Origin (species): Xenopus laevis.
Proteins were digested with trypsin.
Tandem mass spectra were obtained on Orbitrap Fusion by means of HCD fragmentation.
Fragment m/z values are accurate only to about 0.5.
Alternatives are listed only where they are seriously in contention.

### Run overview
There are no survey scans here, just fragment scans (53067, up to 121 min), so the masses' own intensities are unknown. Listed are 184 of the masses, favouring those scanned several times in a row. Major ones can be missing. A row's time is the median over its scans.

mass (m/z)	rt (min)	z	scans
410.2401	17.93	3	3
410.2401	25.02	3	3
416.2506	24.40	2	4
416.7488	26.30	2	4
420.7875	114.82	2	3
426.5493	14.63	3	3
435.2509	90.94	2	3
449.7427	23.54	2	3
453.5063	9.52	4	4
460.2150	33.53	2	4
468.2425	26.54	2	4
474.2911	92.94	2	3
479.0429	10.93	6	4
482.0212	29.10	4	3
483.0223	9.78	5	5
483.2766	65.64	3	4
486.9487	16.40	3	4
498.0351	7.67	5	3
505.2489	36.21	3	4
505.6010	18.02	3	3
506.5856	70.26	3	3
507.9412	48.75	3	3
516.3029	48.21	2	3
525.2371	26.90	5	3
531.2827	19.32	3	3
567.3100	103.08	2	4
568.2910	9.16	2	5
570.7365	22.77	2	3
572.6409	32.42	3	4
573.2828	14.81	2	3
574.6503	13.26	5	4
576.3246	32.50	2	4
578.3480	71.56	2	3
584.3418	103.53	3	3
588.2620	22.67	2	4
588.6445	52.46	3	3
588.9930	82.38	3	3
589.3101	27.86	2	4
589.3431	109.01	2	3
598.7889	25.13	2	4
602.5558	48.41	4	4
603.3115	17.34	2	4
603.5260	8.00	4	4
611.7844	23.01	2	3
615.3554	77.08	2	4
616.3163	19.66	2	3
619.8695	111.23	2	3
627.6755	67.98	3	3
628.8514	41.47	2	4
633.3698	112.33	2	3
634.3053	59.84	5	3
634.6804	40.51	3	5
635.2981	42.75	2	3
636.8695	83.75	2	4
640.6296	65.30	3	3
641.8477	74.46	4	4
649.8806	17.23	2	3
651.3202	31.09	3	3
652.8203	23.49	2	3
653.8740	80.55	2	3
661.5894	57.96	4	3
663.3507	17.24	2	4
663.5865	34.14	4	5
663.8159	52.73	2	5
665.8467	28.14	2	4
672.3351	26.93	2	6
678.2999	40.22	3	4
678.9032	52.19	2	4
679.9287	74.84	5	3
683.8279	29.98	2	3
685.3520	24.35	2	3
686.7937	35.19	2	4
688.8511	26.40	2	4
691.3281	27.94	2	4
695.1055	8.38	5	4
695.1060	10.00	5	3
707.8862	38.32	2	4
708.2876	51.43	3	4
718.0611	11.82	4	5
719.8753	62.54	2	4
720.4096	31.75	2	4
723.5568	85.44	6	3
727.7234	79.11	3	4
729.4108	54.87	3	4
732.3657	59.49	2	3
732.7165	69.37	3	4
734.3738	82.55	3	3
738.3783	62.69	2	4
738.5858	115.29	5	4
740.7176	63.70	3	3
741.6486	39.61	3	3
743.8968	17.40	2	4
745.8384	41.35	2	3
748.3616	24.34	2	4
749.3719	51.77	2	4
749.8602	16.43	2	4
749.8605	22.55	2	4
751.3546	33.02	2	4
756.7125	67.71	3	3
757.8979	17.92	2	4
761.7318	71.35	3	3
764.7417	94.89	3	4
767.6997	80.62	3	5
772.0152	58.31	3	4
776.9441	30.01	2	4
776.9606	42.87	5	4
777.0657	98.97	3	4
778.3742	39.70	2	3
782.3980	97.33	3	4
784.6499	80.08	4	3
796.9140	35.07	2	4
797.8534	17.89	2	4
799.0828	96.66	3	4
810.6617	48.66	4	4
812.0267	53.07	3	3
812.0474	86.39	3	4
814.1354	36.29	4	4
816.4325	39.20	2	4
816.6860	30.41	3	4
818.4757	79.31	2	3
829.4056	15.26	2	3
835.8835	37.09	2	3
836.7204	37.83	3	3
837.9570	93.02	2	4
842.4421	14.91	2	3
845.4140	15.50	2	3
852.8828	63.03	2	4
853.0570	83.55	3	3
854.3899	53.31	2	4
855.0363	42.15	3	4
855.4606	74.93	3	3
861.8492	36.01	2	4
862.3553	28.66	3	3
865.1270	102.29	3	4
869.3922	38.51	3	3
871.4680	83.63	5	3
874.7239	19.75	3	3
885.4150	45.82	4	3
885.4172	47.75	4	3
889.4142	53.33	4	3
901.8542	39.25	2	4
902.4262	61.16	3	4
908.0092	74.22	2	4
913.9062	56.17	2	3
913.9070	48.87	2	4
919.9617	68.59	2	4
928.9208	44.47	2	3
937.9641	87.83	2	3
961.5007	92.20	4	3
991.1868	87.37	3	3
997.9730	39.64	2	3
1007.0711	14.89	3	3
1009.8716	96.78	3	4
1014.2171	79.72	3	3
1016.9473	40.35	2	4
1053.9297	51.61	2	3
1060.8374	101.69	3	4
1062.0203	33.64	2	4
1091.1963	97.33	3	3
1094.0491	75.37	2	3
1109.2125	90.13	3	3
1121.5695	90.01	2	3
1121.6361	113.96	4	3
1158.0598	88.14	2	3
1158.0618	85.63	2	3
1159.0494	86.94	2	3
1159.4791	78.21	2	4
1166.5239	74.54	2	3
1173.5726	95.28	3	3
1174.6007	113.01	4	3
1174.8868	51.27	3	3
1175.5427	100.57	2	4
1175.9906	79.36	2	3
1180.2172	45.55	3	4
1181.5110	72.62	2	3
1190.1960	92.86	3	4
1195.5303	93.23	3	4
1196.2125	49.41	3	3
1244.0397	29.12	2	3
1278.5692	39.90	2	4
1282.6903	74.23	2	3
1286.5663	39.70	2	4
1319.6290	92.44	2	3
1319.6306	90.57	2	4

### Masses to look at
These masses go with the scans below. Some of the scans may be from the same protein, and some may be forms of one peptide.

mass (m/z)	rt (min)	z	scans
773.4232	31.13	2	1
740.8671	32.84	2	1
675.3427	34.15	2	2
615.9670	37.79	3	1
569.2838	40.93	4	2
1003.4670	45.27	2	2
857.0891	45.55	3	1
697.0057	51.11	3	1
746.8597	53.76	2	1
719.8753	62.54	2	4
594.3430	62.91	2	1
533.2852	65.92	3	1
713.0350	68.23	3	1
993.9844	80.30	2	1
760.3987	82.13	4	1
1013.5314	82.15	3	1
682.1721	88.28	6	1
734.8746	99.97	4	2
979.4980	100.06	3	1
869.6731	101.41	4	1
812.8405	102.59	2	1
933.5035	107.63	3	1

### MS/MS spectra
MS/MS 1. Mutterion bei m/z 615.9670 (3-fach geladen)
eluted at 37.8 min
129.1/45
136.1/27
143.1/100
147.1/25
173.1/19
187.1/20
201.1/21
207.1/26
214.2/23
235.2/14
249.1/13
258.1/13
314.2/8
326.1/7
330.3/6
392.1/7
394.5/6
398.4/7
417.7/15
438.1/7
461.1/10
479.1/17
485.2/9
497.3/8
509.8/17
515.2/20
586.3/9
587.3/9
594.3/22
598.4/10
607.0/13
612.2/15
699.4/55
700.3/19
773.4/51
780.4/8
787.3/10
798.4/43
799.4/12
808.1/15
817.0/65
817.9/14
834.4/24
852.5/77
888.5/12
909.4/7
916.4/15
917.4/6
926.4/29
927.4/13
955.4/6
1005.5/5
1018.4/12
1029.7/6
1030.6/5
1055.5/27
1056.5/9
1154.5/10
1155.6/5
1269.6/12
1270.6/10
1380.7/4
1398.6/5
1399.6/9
ID: AAASFEDVEKVSSSYQK
Match probability: 99%
Fragment matches: 143.1: b(2); 852.5: y(15)++; 817.0: y(14)++; 699.4: y(6); 773.4: y(13)++; 129.1: y(1)-H2O; 798.4: y(7); 926.4: y(8); 1055.5: y(9); 136.1: imm Y; 147.1: y(1); 214.2: b(3); 594.3: y(5)-H2O; 700.3: y(6) M+1; 612.2: y(5); 808.1: y(14)-H2O++; 927.4: y(8) M+1; 258.1: y(2)-NH3; 1269.6: y(11); 799.4: y(7) M+1; 1154.5: y(10); 1270.6: y(11) M+1; 1056.5: y(9) M+1; 780.4: y(7)-H2O; 438.1: y(3); 909.4: y(8)-NH3; 1398.6: y(12); 1155.6: y(10) M+1

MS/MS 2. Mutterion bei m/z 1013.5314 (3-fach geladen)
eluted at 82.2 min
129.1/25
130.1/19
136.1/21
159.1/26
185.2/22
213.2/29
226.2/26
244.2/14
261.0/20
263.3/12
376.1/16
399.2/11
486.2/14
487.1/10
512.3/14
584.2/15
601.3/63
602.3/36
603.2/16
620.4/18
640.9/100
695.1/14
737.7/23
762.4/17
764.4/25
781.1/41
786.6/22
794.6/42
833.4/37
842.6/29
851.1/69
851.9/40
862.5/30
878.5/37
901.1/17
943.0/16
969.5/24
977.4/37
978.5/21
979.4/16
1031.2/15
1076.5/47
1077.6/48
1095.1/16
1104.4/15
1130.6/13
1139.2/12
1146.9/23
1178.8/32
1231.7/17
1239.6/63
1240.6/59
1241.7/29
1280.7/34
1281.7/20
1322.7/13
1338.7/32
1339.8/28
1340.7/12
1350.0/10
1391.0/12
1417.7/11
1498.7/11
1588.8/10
ID: LVEGILHAPENGWGNLVYVVNYPKDNK
Match probability: 99%
Fragment matches: 851.1: b(16)++; 601.3: y(5); 1239.6: y(10); 1240.6: y(10) M+1; 1076.5: y(9); 794.6: b(15)++; 878.5: y(7); 833.4: b(8); 977.4: y(8); 1338.7: y(11); 213.2: b(2); 1339.8: y(11) M+1; 159.1: imm W; 764.4: y(6); 129.1: y(1)-H2O; 737.7: b(14)++; 185.2: a(2); 136.1: imm Y; 978.5: y(8) M+1; 261.0: y(2); 620.4: y(10)++; 762.4: b(7); 376.1: y(3); 943.0: y(25)+++; 584.2: y(5)-NH3; 512.3: b(5); 486.2: y(4)-H2O; 1139.2: y(20)++; 399.2: b(4)

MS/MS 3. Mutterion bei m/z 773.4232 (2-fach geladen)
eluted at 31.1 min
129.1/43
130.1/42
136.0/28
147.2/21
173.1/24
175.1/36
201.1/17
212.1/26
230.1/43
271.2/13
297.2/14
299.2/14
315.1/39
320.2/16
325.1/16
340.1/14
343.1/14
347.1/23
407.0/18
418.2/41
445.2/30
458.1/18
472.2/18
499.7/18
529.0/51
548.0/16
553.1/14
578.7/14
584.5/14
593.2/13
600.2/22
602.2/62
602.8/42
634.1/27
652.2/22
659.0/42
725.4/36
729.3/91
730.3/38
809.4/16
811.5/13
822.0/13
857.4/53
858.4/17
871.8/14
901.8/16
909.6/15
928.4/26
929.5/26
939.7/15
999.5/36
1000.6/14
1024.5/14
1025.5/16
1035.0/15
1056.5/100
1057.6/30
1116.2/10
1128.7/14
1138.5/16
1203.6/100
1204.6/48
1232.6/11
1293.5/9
ID: AASIFGAAKPVDTAAR
Match probability: 99%
Fragment matches: 1203.6: y(12); 1056.5: y(11); 729.3: y(7); 602.2: y(12)++; 857.4: y(8); 529.0: y(11)++; 1204.6: y(12) M+1; 230.1: b(3); 659.0: y(13)++; 418.2: y(4); 730.3: y(7) M+1; 999.5: y(10); 175.1: y(1); 1057.6: y(11) M+1; 212.1: b(3)-H2O; 928.4: y(9); 600.2: b(7)-H2O; 472.2: b(5)-H2O; 858.4: y(8) M+1; 325.1: b(4)-H2O; 299.2: y(3)-H2O; 1128.7: b(12); 343.1: b(4); 1000.6: y(10) M+1

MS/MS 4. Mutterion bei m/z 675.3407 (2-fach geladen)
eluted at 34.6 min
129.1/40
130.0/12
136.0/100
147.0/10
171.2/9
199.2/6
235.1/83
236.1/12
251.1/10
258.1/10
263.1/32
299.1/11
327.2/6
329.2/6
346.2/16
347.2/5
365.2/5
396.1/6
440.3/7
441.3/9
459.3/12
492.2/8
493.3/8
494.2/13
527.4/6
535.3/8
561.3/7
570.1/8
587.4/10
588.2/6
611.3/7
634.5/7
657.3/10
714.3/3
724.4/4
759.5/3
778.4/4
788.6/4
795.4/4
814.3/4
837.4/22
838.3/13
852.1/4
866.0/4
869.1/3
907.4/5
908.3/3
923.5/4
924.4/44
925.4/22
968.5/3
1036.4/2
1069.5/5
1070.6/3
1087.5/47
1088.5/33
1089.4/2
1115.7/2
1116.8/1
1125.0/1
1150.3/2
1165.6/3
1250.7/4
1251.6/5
ID: VYYSYSQLAQK
Match probability: 99%
Fragment matches: 136.0: imm Y; 235.1: a(2); 1087.5: y(9); 924.4: y(8); 129.1: y(1)-H2O; 1088.5: y(9) M+1; 263.1: b(2); 837.4: y(7); 925.4: y(8) M+1; 346.2: y(3); 838.3: y(7) M+1; 459.3: y(4); 258.1: y(2)-NH3; 147.0: y(1); 587.4: y(5); 657.3: y(6)-NH3; 441.3: y(4)-H2O; 329.2: y(3)-NH3; 1069.5: y(9)-H2O; 907.4: y(8)-NH3; 908.3: y(8)-NH3 M+1

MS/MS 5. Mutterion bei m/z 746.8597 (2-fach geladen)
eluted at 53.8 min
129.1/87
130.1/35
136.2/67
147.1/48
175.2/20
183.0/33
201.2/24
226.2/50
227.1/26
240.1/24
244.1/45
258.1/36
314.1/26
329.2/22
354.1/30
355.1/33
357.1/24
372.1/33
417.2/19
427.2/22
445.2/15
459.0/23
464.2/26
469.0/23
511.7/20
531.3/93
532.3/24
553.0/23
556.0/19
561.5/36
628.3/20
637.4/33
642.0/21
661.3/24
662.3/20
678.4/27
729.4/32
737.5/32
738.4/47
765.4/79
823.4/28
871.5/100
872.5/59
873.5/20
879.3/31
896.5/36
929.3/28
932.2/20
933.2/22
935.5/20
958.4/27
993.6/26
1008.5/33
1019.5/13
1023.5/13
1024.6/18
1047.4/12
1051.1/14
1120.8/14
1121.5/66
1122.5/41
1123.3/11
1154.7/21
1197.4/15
ID: QDQPQMSFPSLSK
Match probability: 99%
Fragment matches: 531.3: y(5); 129.1: y(1)-H2O; 765.4: y(7); 1121.5: y(10); 226.2: b(2)-H2O; 147.1: y(1); 244.1: b(2); 1122.5: y(10) M+1; 896.5: y(8); 561.5: y(10)++; 355.1: b(3)-NH3; 372.1: b(3); 737.5: parent-H2O++; 354.1: b(3)-H2O; 678.4: y(6); 532.3: y(5) M+1; 661.3: y(6)-NH3; 329.2: y(3)-H2O; 417.2: y(4)-NH3; 1024.6: y(9)

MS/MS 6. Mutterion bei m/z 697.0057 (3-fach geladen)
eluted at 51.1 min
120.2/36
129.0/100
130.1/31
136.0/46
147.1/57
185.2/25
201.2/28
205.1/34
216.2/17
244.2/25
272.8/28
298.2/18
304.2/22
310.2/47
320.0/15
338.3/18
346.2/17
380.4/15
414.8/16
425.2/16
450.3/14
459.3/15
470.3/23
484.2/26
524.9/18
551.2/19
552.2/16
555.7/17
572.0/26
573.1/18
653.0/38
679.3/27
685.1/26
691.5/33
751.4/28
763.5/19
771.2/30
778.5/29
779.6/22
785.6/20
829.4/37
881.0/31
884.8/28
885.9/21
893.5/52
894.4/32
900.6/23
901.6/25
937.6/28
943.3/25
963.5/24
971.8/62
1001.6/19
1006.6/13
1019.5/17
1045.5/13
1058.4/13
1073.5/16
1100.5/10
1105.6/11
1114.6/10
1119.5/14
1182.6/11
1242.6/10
ID: FGVQTDRVDQSAVNFDYK
Match probability: 99%
Fragment matches: 129.0: y(1)-H2O; 971.8: y(17)++ or b(17)++; 147.1: y(1); 893.5: y(15)++; 310.2: y(2); 136.0: imm Y; 653.0: b(12)++; 829.4: y(14)++; 120.2: imm F; 205.1: b(2); 572.0: y(4); 943.3: y(16)++ or y(8); 304.2: b(3); 785.6: y(6); 425.2: y(3)

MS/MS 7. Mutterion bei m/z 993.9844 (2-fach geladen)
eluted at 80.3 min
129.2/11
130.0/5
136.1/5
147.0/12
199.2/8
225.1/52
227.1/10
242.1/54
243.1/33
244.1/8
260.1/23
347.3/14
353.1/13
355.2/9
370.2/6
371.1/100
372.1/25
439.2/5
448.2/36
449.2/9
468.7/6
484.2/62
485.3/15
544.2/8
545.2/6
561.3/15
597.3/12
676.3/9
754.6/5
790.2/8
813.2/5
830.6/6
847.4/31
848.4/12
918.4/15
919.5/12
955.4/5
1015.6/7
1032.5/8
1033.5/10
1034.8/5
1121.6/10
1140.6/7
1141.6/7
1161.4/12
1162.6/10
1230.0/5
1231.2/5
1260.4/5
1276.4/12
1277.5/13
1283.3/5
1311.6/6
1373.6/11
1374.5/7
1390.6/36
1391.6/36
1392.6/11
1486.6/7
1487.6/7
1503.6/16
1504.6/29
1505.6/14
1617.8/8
ID: (+42.01)-SLQIINDENAGNDITAEK
Match probability: 70%
Also possible: (+42.01)-SLQLINDENAGNDITAEK (30%)
I/L variants: identical fragment masses.
Fragment matches for the leading candidate: 371.1: b(3); 484.2: b(4); 225.1: b(2)-H2O; 448.2: y(4); 1391.6: y(13) M+1; 1390.6: y(13); 847.4: y(8); 372.1: b(3) M+1; 1503.6: y(14); 485.3: b(4) M+1; 918.4: y(9); 561.3: y(5); 347.3: y(3); 353.1: b(3)-H2O; 1276.4: y(12); 147.0: y(1); 1161.4: y(11); 848.4: y(8) M+1; 597.3: b(5); 1373.6: y(13)-NH3; 1162.6: y(11) M+1; 676.3: y(6); 449.2: y(4) M+1; 544.2: y(5)-NH3; 1032.5: y(10); 790.2: y(7); 1374.5: y(13)-NH3 M+1; 1486.6: y(14)-NH3; 1487.6: y(14)-NH3 M+1; 1140.6: b(10); 1311.6: b(12); 955.4: b(8)

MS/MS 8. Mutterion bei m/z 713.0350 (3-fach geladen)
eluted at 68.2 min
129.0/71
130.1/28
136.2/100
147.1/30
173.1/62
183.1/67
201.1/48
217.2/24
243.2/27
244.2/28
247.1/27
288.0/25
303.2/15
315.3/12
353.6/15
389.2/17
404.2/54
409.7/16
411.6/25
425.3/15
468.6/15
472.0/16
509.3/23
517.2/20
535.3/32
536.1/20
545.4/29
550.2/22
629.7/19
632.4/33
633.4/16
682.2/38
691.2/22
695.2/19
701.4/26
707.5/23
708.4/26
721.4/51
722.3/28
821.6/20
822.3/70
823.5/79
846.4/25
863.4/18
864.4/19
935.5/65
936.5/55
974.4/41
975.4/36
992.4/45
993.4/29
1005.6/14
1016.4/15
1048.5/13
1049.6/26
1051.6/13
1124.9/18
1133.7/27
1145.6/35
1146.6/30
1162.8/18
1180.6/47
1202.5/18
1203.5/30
ID: EALEKEYEPLLTWMKEK
Match probability: 99%
Fragment matches: 136.2: imm Y; 129.0: y(1)-H2O; 822.3: y(6); 935.5: y(7); 173.1: a(2); 404.2: y(3); 721.4: y(5); 201.1: b(2); 992.4: b(8); 1145.6: y(9); 535.3: y(4); 1146.6: y(9) M+1; 147.1: y(1); 545.4: b(9)++; 993.4: b(8) M+1; 722.3: y(5) M+1; 846.4: b(7)-NH3; 863.4: b(7); 1202.5: b(10); 1048.5: y(8)

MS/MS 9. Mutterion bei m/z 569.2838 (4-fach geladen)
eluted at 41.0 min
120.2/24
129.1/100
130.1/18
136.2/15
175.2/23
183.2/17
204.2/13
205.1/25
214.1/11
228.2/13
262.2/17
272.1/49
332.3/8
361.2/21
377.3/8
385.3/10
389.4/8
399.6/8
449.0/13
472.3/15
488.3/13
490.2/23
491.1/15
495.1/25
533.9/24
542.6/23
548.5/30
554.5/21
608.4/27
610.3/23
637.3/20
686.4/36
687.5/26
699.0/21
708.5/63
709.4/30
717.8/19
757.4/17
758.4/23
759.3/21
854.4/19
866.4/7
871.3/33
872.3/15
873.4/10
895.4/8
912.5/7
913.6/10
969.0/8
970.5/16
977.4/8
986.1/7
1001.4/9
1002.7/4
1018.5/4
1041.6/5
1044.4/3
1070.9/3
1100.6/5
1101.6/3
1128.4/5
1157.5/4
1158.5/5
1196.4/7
Against scan 6, the neutral mass is about 185.11 Da heavier. The peaks in common include that scan's b(2). Shifted by that mass: scan 6's y(1) to 332.3 (y(3) here), y(2) to 495.1 (y(4) here), y(3) to 610.3 (y(5) here), y(4) to 757.4 (y(6) here), y(6) to 970.5 (y(8) here).
ID: FGVQTDRVDQSAVNFDYKGK
Match probability: 99%
Fragment matches: 129.1: y(1)-H2O; 686.4: y(12)++; 871.3: y(7); 608.4: b(11)-H2O++; 495.1: y(4); 205.1: b(2); 610.3: y(5); 854.4: y(7)-NH3; 757.4: y(6); 970.5: y(8); 872.3: y(7) M+1; 136.2: imm Y; 204.2: y(2); 1001.4: b(9)-NH3; 332.3: y(3); 986.1: y(17)++; 1041.6: y(9); 1018.5: b(9)

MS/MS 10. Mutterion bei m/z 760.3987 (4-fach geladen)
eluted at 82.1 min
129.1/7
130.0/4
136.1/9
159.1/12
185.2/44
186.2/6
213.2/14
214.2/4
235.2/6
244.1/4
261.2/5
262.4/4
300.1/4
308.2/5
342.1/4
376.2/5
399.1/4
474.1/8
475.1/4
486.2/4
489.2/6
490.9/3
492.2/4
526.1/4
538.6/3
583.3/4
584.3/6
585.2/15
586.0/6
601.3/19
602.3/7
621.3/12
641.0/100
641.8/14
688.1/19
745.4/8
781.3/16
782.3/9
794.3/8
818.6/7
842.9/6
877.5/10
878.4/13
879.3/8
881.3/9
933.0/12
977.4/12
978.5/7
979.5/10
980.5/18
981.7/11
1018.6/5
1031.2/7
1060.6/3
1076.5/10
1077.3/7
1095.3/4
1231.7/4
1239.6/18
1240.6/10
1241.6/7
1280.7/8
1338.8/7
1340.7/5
The same neutral mass as scan 2, in a different charge state and at about the same time. Recurring here: that scan's y(2), y(3), y(5), y(7), y(8), y(9), y(10) and y(11).
ID: LVEGILHAPENGWGNLVYVVNYPKDNK
Match probability: 99%
Fragment matches: 185.2: a(2); 601.3: y(5); 1239.6: y(10); 213.2: b(2); 878.4: y(7); 977.4: y(8); 159.1: imm W; 981.7: y(17)-H2O++ or b(18)++; 1240.6: y(10) M+1; 1076.5: y(9); 136.1: imm Y; 879.3: y(7) M+1; 794.3: b(15)++; 1077.3: y(9) M+1; 978.5: y(8) M+1; 129.1: y(1)-H2O; 602.3: y(5) M+1; 1338.8: y(11); 584.3: y(5)-NH3; 489.2: y(8)++; 261.2: y(2); 376.2: y(3); 486.2: y(4)-H2O; 244.1: y(2)-NH3; 342.1: b(3); 583.3: y(5)-H2O; 399.1: b(4)

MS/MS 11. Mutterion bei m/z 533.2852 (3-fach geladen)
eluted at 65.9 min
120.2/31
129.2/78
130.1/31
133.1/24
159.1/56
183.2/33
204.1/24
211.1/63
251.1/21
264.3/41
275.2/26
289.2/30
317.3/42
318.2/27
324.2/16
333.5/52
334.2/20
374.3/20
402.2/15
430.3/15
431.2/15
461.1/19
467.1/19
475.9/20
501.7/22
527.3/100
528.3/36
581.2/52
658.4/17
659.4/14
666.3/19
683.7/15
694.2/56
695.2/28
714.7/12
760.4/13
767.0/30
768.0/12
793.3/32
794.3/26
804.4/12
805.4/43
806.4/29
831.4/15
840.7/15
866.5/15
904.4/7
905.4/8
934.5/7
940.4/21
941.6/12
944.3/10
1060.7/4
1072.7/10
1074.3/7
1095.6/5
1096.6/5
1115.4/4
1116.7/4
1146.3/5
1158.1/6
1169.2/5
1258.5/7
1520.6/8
ID: AEEHNIVFMPLIGK
Match probability: 99%
Fragment matches: 527.3: y(5); 159.1: y(3)++; 694.2: b(6); 581.2: b(5); 805.4: y(7); 317.3: y(3); 264.3: y(5)++; 528.3: y(5) M+1; 793.3: b(7); 120.2: imm F; 695.2: b(6) M+1; 204.1: y(2); 940.4: b(8); 467.1: b(4); 666.3: a(6); 658.4: y(6); 430.3: y(4); 941.6: b(8) M+1; 904.4: y(8)

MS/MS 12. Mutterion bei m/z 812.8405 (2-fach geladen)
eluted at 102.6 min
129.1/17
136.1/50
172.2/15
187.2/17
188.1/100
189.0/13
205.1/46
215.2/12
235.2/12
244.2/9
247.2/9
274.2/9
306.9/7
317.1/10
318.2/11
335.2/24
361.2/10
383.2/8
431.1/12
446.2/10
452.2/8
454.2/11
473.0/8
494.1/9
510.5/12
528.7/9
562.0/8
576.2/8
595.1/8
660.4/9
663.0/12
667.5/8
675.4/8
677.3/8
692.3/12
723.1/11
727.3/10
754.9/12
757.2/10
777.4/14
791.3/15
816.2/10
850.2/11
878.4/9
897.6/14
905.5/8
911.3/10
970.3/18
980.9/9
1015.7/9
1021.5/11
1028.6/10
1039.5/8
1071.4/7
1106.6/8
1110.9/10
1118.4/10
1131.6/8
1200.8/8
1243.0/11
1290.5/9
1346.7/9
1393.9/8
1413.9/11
ID: GNYFMGGSDGGYTIW
Match probability: 90%
Fragment matches: 188.1: y(1)-NH3; 136.1: imm Y; 205.1: y(1); 335.2: b(3); 187.2: y(1)-H2O; 172.2: b(2); 454.2: a(4); 318.2: y(2) or b(3)-NH3; 911.3: b(9)-H2O; 317.1: b(3)-H2O; 727.3: b(7); 1290.5: y(12) or b(13)-NH3; 595.1: b(5)-H2O

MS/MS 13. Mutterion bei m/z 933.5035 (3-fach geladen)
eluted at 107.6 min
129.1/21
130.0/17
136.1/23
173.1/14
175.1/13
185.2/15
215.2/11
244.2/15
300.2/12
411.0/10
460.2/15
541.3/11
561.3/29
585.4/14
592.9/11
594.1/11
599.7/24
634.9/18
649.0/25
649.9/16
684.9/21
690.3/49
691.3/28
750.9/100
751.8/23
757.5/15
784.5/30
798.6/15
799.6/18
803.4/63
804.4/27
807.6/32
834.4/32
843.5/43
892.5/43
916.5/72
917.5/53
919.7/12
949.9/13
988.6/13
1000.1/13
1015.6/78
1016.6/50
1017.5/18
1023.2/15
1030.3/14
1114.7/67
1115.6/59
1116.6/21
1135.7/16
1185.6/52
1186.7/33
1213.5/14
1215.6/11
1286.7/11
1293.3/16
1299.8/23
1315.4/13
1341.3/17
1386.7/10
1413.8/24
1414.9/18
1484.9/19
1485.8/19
ID: RVKENEDDQTVADLAVVLLETATLR
Match probability: 99%
Fragment matches: 750.9: b(13)++; 1015.6: y(9); 916.5: y(8); 1114.7: y(10); 803.4: y(7); 1115.6: y(10) M+1; 917.5: y(8) M+1; 1185.6: y(11); 1016.6: y(9) M+1; 690.3: y(6); 892.5: b(16)++; 1186.7: y(11) M+1; 807.6: b(14)++; 561.3: y(5); 691.3: y(6) M+1; 804.4: y(7) M+1; 1413.8: y(13); 1484.9: y(14); 1485.8: y(14) M+1; 1414.9: y(13) M+1; 460.2: y(4); 175.1: y(1); 1215.6: b(10)

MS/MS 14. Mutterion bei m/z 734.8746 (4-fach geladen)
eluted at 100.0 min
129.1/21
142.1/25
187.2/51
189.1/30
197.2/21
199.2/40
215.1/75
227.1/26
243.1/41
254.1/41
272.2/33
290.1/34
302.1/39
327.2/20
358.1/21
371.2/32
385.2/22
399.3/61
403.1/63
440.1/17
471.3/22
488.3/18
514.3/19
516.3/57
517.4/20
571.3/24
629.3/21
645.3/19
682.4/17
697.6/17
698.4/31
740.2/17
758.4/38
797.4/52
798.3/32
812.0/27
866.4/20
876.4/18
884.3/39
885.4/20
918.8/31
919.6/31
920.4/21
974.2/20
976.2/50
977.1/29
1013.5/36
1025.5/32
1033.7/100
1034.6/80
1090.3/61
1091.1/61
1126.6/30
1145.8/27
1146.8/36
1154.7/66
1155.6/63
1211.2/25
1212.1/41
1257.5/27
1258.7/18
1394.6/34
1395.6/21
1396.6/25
ID: ITGMLLEIDNSELLHMLESPESLHSK
Match probability: 99%
Fragment matches: 1033.7: y(18)++; 215.1: b(2); 1154.7: y(20)++; 403.1: b(4); 1090.3: y(19)++; 399.3: y(7)++; 516.3: b(5); 797.4: y(7); 187.2: a(2); 976.2: y(17)++; 254.1: b(3)-H2O; 884.3: y(8); 758.4: b(7); 1013.5: y(9); 1394.6: y(12); 272.2: b(3); 371.2: y(3); 798.3: y(7) M+1; 918.8: y(16)++; 1126.6: y(10); 1257.5: y(11); 1145.8: y(20)-H2O++; 1211.2: y(21)++; 571.3: y(5); 385.2: b(4)-H2O; 197.2: b(2)-H2O; 629.3: b(6) or y(11)++; 129.1: y(1)-H2O; 866.4: y(8)-H2O or y(15)-H2O++; 885.4: y(8) M+1; 517.4: b(5) M+1; 488.3: a(5); 1258.7: y(11) M+1

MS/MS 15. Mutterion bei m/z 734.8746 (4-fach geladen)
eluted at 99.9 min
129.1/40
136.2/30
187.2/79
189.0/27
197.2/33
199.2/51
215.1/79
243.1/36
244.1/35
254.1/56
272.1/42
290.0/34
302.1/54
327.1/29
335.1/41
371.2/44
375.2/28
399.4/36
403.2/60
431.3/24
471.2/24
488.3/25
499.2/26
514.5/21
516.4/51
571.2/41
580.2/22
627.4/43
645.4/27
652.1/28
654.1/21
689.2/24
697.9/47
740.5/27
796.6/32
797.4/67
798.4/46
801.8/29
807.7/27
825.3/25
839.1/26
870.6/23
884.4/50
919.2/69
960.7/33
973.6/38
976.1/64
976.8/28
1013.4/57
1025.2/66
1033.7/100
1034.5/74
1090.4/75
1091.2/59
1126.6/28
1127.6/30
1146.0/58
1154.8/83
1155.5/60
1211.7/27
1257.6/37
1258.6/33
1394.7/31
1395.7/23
The same precursor as scan 14 and at about the same time. The peaks in common include that scan's y(10), y(11), y(12), y(16)++, y(17)++, y(18)++, y(19)++ and y(20)++.
ID: ITGMLLEIDNSELLHMLESPESLHSK
Match probability: 99%
Fragment matches: 1033.7: y(18)++; 1154.8: y(20)++; 215.1: b(2); 187.2: a(2); 1090.4: y(19)++; 919.2: y(16)++; 797.4: y(7); 976.1: y(17)++; 403.2: b(4); 1013.4: y(9); 254.1: b(3)-H2O; 516.4: b(5); 884.4: y(8); 697.9: y(12)++; 371.2: y(3); 272.1: b(3); 571.2: y(5); 129.1: y(1)-H2O; 1257.6: y(11); 399.4: y(7)++; 1258.6: y(11) M+1; 197.2: b(2)-H2O; 1394.7: y(12); 801.8: y(14)-H2O++ or y(21)-H2O+++; 375.2: a(4); 1126.6: y(10); 740.5: b(7)-H2O; 499.2: b(5)-NH3; 488.3: a(5)

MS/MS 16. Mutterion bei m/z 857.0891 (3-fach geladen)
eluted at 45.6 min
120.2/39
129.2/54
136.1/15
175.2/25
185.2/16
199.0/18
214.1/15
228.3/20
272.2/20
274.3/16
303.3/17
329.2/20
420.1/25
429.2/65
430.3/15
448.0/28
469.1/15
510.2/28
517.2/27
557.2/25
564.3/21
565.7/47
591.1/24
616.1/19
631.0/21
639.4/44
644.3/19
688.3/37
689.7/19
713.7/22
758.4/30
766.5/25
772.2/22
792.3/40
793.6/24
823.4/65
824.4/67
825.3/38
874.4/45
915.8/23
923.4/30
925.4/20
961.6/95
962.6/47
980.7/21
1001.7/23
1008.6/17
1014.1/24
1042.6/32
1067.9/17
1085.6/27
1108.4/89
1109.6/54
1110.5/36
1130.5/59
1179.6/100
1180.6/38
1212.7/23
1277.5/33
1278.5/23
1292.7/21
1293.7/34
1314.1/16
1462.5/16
ID: KVEEDDTANQFIAFSGEGQSLRK
Match probability: 99%
Fragment matches: 1179.6: y(11); 961.6: y(9); 1108.4: y(10); 1130.5: b(10); 1109.6: y(10) M+1; 565.7: b(10)++; 962.6: y(9) M+1; 874.4: y(8); 639.4: b(11)++; 1180.6: y(11) M+1; 688.3: y(6); 1277.5: b(11); 1042.6: y(19)++; 1278.5: b(11) M+1; 1292.7: y(12); 329.2: a(3); 469.1: b(4)-NH3

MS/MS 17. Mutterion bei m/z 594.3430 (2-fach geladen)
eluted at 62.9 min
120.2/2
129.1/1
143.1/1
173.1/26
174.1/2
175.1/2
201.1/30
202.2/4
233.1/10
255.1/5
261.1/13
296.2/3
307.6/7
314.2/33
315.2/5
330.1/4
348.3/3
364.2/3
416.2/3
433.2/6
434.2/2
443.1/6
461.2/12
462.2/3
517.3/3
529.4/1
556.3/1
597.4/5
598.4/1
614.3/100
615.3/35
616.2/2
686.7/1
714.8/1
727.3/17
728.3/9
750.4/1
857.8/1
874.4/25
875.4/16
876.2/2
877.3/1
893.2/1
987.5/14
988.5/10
ID: SILFIPSSAPR
Match probability: 99%
Fragment matches: 614.3: y(6); 615.3: y(6) M+1; 314.2: b(3); 201.1: b(2); 173.1: a(2); 874.4: y(8); 727.3: y(7); 875.4: y(8) M+1; 987.5: y(9); 461.2: b(4); 988.5: y(9) M+1; 728.3: y(7) M+1; 307.6: y(6)++; 443.1: b(4)-H2O; 433.2: a(4); 255.1: y(2)-NH3; 597.4: y(6)-NH3; 296.2: b(3)-H2O; 517.3: y(5); 364.2: y(7)++; 462.2: b(4) M+1; 175.1: y(1); 120.2: imm F; 556.3: b(5)-H2O; 598.4: y(6)-NH3 M+1

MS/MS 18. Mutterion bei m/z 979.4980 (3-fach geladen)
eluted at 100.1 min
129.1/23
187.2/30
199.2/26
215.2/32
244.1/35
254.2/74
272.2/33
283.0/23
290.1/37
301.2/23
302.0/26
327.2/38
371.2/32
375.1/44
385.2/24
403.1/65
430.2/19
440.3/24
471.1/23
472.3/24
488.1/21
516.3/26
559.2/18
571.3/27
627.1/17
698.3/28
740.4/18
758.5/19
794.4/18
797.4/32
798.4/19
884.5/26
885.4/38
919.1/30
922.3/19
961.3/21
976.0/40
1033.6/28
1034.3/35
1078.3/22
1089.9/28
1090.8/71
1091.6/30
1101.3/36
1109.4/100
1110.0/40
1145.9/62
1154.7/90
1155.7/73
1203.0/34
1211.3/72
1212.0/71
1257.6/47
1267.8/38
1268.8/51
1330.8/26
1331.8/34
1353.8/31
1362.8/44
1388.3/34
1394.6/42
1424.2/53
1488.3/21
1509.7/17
The same neutral mass as scan 14, at another charge and at about the same time. Recurring here: that scan's y(11), y(12), y(16)++, y(17)++, y(18)++, y(19)++, y(20)++ and y(21)++.
ID: ITGMLLEIDNSELLHMLESPESLHSK
Match probability: 99%
Fragment matches: 1154.7: y(20)++; 1211.3: y(21)++; 403.1: b(4); 1257.6: y(11); 1394.6: y(12); 976.0: y(17)++; 1267.8: y(22)++; 244.1: a(3); 272.2: b(3); 371.2: y(3); 797.4: y(7); 215.2: b(2); 187.2: a(2); 919.1: y(16)++; 1033.6: y(18)++; 698.3: y(12)++; 1089.9: y(19)++; 571.3: y(5); 516.3: b(5); 884.5: y(8); 385.2: b(4)-H2O; 129.1: y(1)-H2O; 758.5: b(7); 798.4: y(7) M+1; 740.4: b(7)-H2O

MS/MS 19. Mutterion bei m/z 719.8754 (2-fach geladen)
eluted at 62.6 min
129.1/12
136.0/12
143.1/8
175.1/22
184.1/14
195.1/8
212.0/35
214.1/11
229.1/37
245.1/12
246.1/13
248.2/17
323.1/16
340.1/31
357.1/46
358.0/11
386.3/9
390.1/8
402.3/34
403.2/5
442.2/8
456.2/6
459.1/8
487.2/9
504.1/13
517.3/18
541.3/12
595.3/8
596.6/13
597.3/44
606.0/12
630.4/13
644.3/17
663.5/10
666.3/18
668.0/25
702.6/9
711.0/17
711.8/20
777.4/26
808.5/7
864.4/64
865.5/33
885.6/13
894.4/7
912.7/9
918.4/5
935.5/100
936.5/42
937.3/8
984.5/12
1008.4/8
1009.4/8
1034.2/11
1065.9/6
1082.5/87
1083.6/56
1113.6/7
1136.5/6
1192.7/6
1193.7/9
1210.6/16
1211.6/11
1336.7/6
ID: VEQHVSNAASLGAR
Match probability: 85%
Also possible: other (15%)
Fragment matches: 1082.5: y(11); 1083.6: y(11) M+1; 357.1: b(3); 597.3: b(12)++; 229.1: b(2); 340.1: b(3)-NH3; 777.4: b(7)-NH3; 175.1: y(1); 711.0: parent-H2O++; 323.1: y(7)++; 1210.6: y(12); 246.1: y(2); 606.0: y(12)++; 358.0: b(3) M+1; 1211.6: y(12) M+1; 1193.7: b(12); 1136.5: b(11); 1192.7: y(12)-H2O; 918.4: b(9)-H2O

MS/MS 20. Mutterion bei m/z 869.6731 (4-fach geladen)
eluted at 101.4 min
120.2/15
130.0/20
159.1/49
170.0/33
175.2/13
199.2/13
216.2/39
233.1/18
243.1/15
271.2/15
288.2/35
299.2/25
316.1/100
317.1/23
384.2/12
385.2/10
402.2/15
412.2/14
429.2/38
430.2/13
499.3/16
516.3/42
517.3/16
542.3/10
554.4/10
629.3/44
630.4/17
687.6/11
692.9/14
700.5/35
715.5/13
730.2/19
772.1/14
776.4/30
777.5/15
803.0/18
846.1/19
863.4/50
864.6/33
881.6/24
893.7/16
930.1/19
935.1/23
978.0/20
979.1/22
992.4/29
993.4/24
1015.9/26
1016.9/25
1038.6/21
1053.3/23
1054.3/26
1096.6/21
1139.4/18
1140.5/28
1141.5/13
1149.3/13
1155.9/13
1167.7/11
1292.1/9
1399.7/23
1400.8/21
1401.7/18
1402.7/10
ID: EEGDSVTRNPLHLRNQDNACLYSSSSLNSIR
Match probability: 65%
Also possible: other (35%)
Fragment matches: 316.1: b(3); 863.4: y(8); 216.2: b(4)++; 288.2: y(2); 864.6: y(8) M+1; 776.4: y(7); 1054.3: y(28)+++; 1038.6: b(18)++; 1096.6: y(10)-NH3; 930.1: b(25)+++; 1139.4: y(20)++; 803.0: b(14)++; 271.2: y(2)-NH3; 777.5: y(7) M+1; 692.9: b(18)+++; 175.2: y(1)

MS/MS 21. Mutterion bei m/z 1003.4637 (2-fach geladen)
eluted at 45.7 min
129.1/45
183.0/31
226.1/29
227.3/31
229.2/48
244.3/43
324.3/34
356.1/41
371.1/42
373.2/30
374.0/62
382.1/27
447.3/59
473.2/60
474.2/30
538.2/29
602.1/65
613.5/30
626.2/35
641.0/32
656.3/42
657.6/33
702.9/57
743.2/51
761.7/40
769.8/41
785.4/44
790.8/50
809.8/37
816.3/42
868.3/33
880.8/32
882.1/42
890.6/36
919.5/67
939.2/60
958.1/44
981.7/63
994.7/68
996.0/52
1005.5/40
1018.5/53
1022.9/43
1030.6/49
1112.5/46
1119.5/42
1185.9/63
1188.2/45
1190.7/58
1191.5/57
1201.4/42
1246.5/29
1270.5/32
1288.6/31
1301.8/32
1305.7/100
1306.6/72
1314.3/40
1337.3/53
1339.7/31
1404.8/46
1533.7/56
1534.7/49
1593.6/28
ID: EDEVEVDATVEDDIGKSR
Match probability: 99%
Fragment matches: 1305.7: y(12); 1306.6: y(12) M+1; 994.7: parent-H2O++; 919.5: y(8); 602.1: b(5); 374.0: b(3); 939.2: y(17)++; 473.2: b(4); 447.3: y(4); 1190.7: y(11); 702.9: y(13)++; 1533.7: y(14); 1018.5: y(9); 1534.7: y(14) M+1; 1404.8: y(13); 1119.5: y(10); 816.3: b(7); 356.1: b(3)-H2O; 373.2: y(3)-NH3

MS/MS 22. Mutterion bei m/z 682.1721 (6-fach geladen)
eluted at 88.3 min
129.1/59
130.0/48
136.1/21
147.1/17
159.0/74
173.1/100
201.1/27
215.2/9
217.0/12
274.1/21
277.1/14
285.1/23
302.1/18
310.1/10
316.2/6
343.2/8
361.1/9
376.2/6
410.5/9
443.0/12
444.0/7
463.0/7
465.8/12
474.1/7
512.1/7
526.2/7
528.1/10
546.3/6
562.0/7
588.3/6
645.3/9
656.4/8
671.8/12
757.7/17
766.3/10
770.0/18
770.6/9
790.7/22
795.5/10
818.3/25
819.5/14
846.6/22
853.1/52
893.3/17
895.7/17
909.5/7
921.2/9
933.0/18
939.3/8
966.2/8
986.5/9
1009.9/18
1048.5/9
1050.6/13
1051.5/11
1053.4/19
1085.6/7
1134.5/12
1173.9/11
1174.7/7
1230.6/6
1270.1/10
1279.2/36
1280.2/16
ID: TVWDWELMNDIKPIWQRPSKEIEEDEYKAFYK via the M+1 peak
Match probability: 80%
Also possible: TVWDWELMNDIKPIWQ(+0.98)RPSKEIEEDEYKAFYK (15%)
Either deamidation, or the instrument picked a heavier isotope.
Fragment matches for the leading candidate: 173.1: a(2); 159.0: imm W; 129.1: y(1)-H2O; 853.1: y(20)+++; 201.1: b(2); 846.6: y(13)++; 136.1: imm Y; 1053.4: y(25)+++; 1009.9: y(24)+++; 147.1: y(1); 895.7: y(21)+++; 1173.9: y(18)++; 528.1: y(4); 766.3: b(12)++; 310.1: y(2); 770.6: b(18)+++; 410.5: y(6)++; 656.4: y(5); 1174.7: y(9)-H2O; 1230.6: y(19)++

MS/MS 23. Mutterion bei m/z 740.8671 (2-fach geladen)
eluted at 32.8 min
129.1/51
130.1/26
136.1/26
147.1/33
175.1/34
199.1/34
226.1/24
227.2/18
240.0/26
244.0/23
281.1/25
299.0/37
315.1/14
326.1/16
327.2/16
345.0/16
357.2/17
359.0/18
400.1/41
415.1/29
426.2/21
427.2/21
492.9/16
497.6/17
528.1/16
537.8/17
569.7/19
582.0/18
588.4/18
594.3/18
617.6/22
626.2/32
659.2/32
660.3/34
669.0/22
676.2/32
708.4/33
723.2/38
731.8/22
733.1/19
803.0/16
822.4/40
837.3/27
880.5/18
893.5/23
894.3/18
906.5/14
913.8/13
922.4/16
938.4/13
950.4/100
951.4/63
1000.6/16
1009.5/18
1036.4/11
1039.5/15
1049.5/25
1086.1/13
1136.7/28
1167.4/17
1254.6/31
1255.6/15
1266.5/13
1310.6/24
ID: AVSSSVGAYMQPGAR
Match probability: 99%
Fragment matches: 950.4: y(9); 951.4: y(9) M+1; 400.1: y(4); 822.4: y(7); 175.1: y(1); 659.2: y(6) or b(8); 1136.7: y(11); 136.1: imm Y; 240.0: b(3)-H2O; 1049.5: y(10); 1310.6: y(13); 893.5: y(8); 731.8: parent-H2O++; 588.4: b(7); 327.2: b(4)-H2O

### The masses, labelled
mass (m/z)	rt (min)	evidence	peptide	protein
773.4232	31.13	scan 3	AASIFGAAKPVDTAAR	eif4b.S
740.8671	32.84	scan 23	AVSSSVGAYMQPGAR	tfip11
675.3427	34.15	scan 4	VYYSYSQLAQK	tfip11
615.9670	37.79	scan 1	AAASFEDVEKVSSSYQK	cttn.S
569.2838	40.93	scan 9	FGVQTDRVDQSAVNFDYKGK	cttn.S
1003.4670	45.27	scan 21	EDEVEVDATVEDDIGKSR	Endoplasmin (A0A974DD77)
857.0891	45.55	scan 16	KVEEDDTANQFIAFSGEGQSLRK	ufd1.L
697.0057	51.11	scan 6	FGVQTDRVDQSAVNFDYK	cttn.S
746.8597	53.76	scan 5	QDQPQMSFPSLSK	Histone H2A/H2B/H3 domain-containing protein (A0A974BYZ7)
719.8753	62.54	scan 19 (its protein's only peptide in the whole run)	VEQHVSNAASLGAR	aldh5a1.L (rests on one peptide)
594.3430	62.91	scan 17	SILFIPSSAPR	Endoplasmin (A0A974DD77)
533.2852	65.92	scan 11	AEEHNIVFMPLIGK	tfip11
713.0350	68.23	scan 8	EALEKEYEPLLTWMKEK	Endoplasmin (A0A974DD77)
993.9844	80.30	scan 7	(+42.01)-SLQIINDENAGNDITAEK (I or L uncertain)	tacc3
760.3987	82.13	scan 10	LVEGILHAPENGWGNLVYVVNYPKDNK	tardbp.S
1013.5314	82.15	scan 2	LVEGILHAPENGWGNLVYVVNYPKDNK	tardbp.S
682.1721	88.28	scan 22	TVWDWELMNDIKPIWQRPSKEIEEDEYKAFYK via the M+1 peak (uncertain)	Endoplasmin (A0A974DD77)
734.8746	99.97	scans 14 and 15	ITGMLLEIDNSELLHMLESPESLHSK	epabp-b (or a close relative)
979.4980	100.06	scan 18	ITGMLLEIDNSELLHMLESPESLHSK	epabp-b (or a close relative)
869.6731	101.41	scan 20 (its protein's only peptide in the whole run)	EEGDSVTRNPLHLRNQDNACLYSSSSLNSIR (uncertain)	Secreted protein (A0A974I002), if the peptide is right (rests on one peptide)
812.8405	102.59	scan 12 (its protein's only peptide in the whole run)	GNYFMGGSDGGYTIW	DAZ-associated protein 2 (A0A974DRT0) (rests on one peptide)
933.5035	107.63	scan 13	RVKENEDDQTVADLAVVLLETATLR	Endoplasmin (A0A974DD77)

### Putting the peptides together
- Scans 1, 6 and 9: 3 peptides of Cortactin S homeolog (cttn.S, B7ZQN6). These scans cover residues 123-142 and 318-334 of its 530 residues.
- Scans 4, 11 and 23: 3 peptides of Tuftelin-interacting protein 11 (tfip11, Q66J74). These scans cover residues 274-284, 702-716 and 768-781 of its 824 residues.
- Scans 8, 13, 17, 21 and 22: 5 peptides of Endoplasmin (XELAEV_18017384mg, A0A974DD77). These scans cover residues 22-39, 328-359, 384-394, 608-624 and 699-723 of its 843 residues.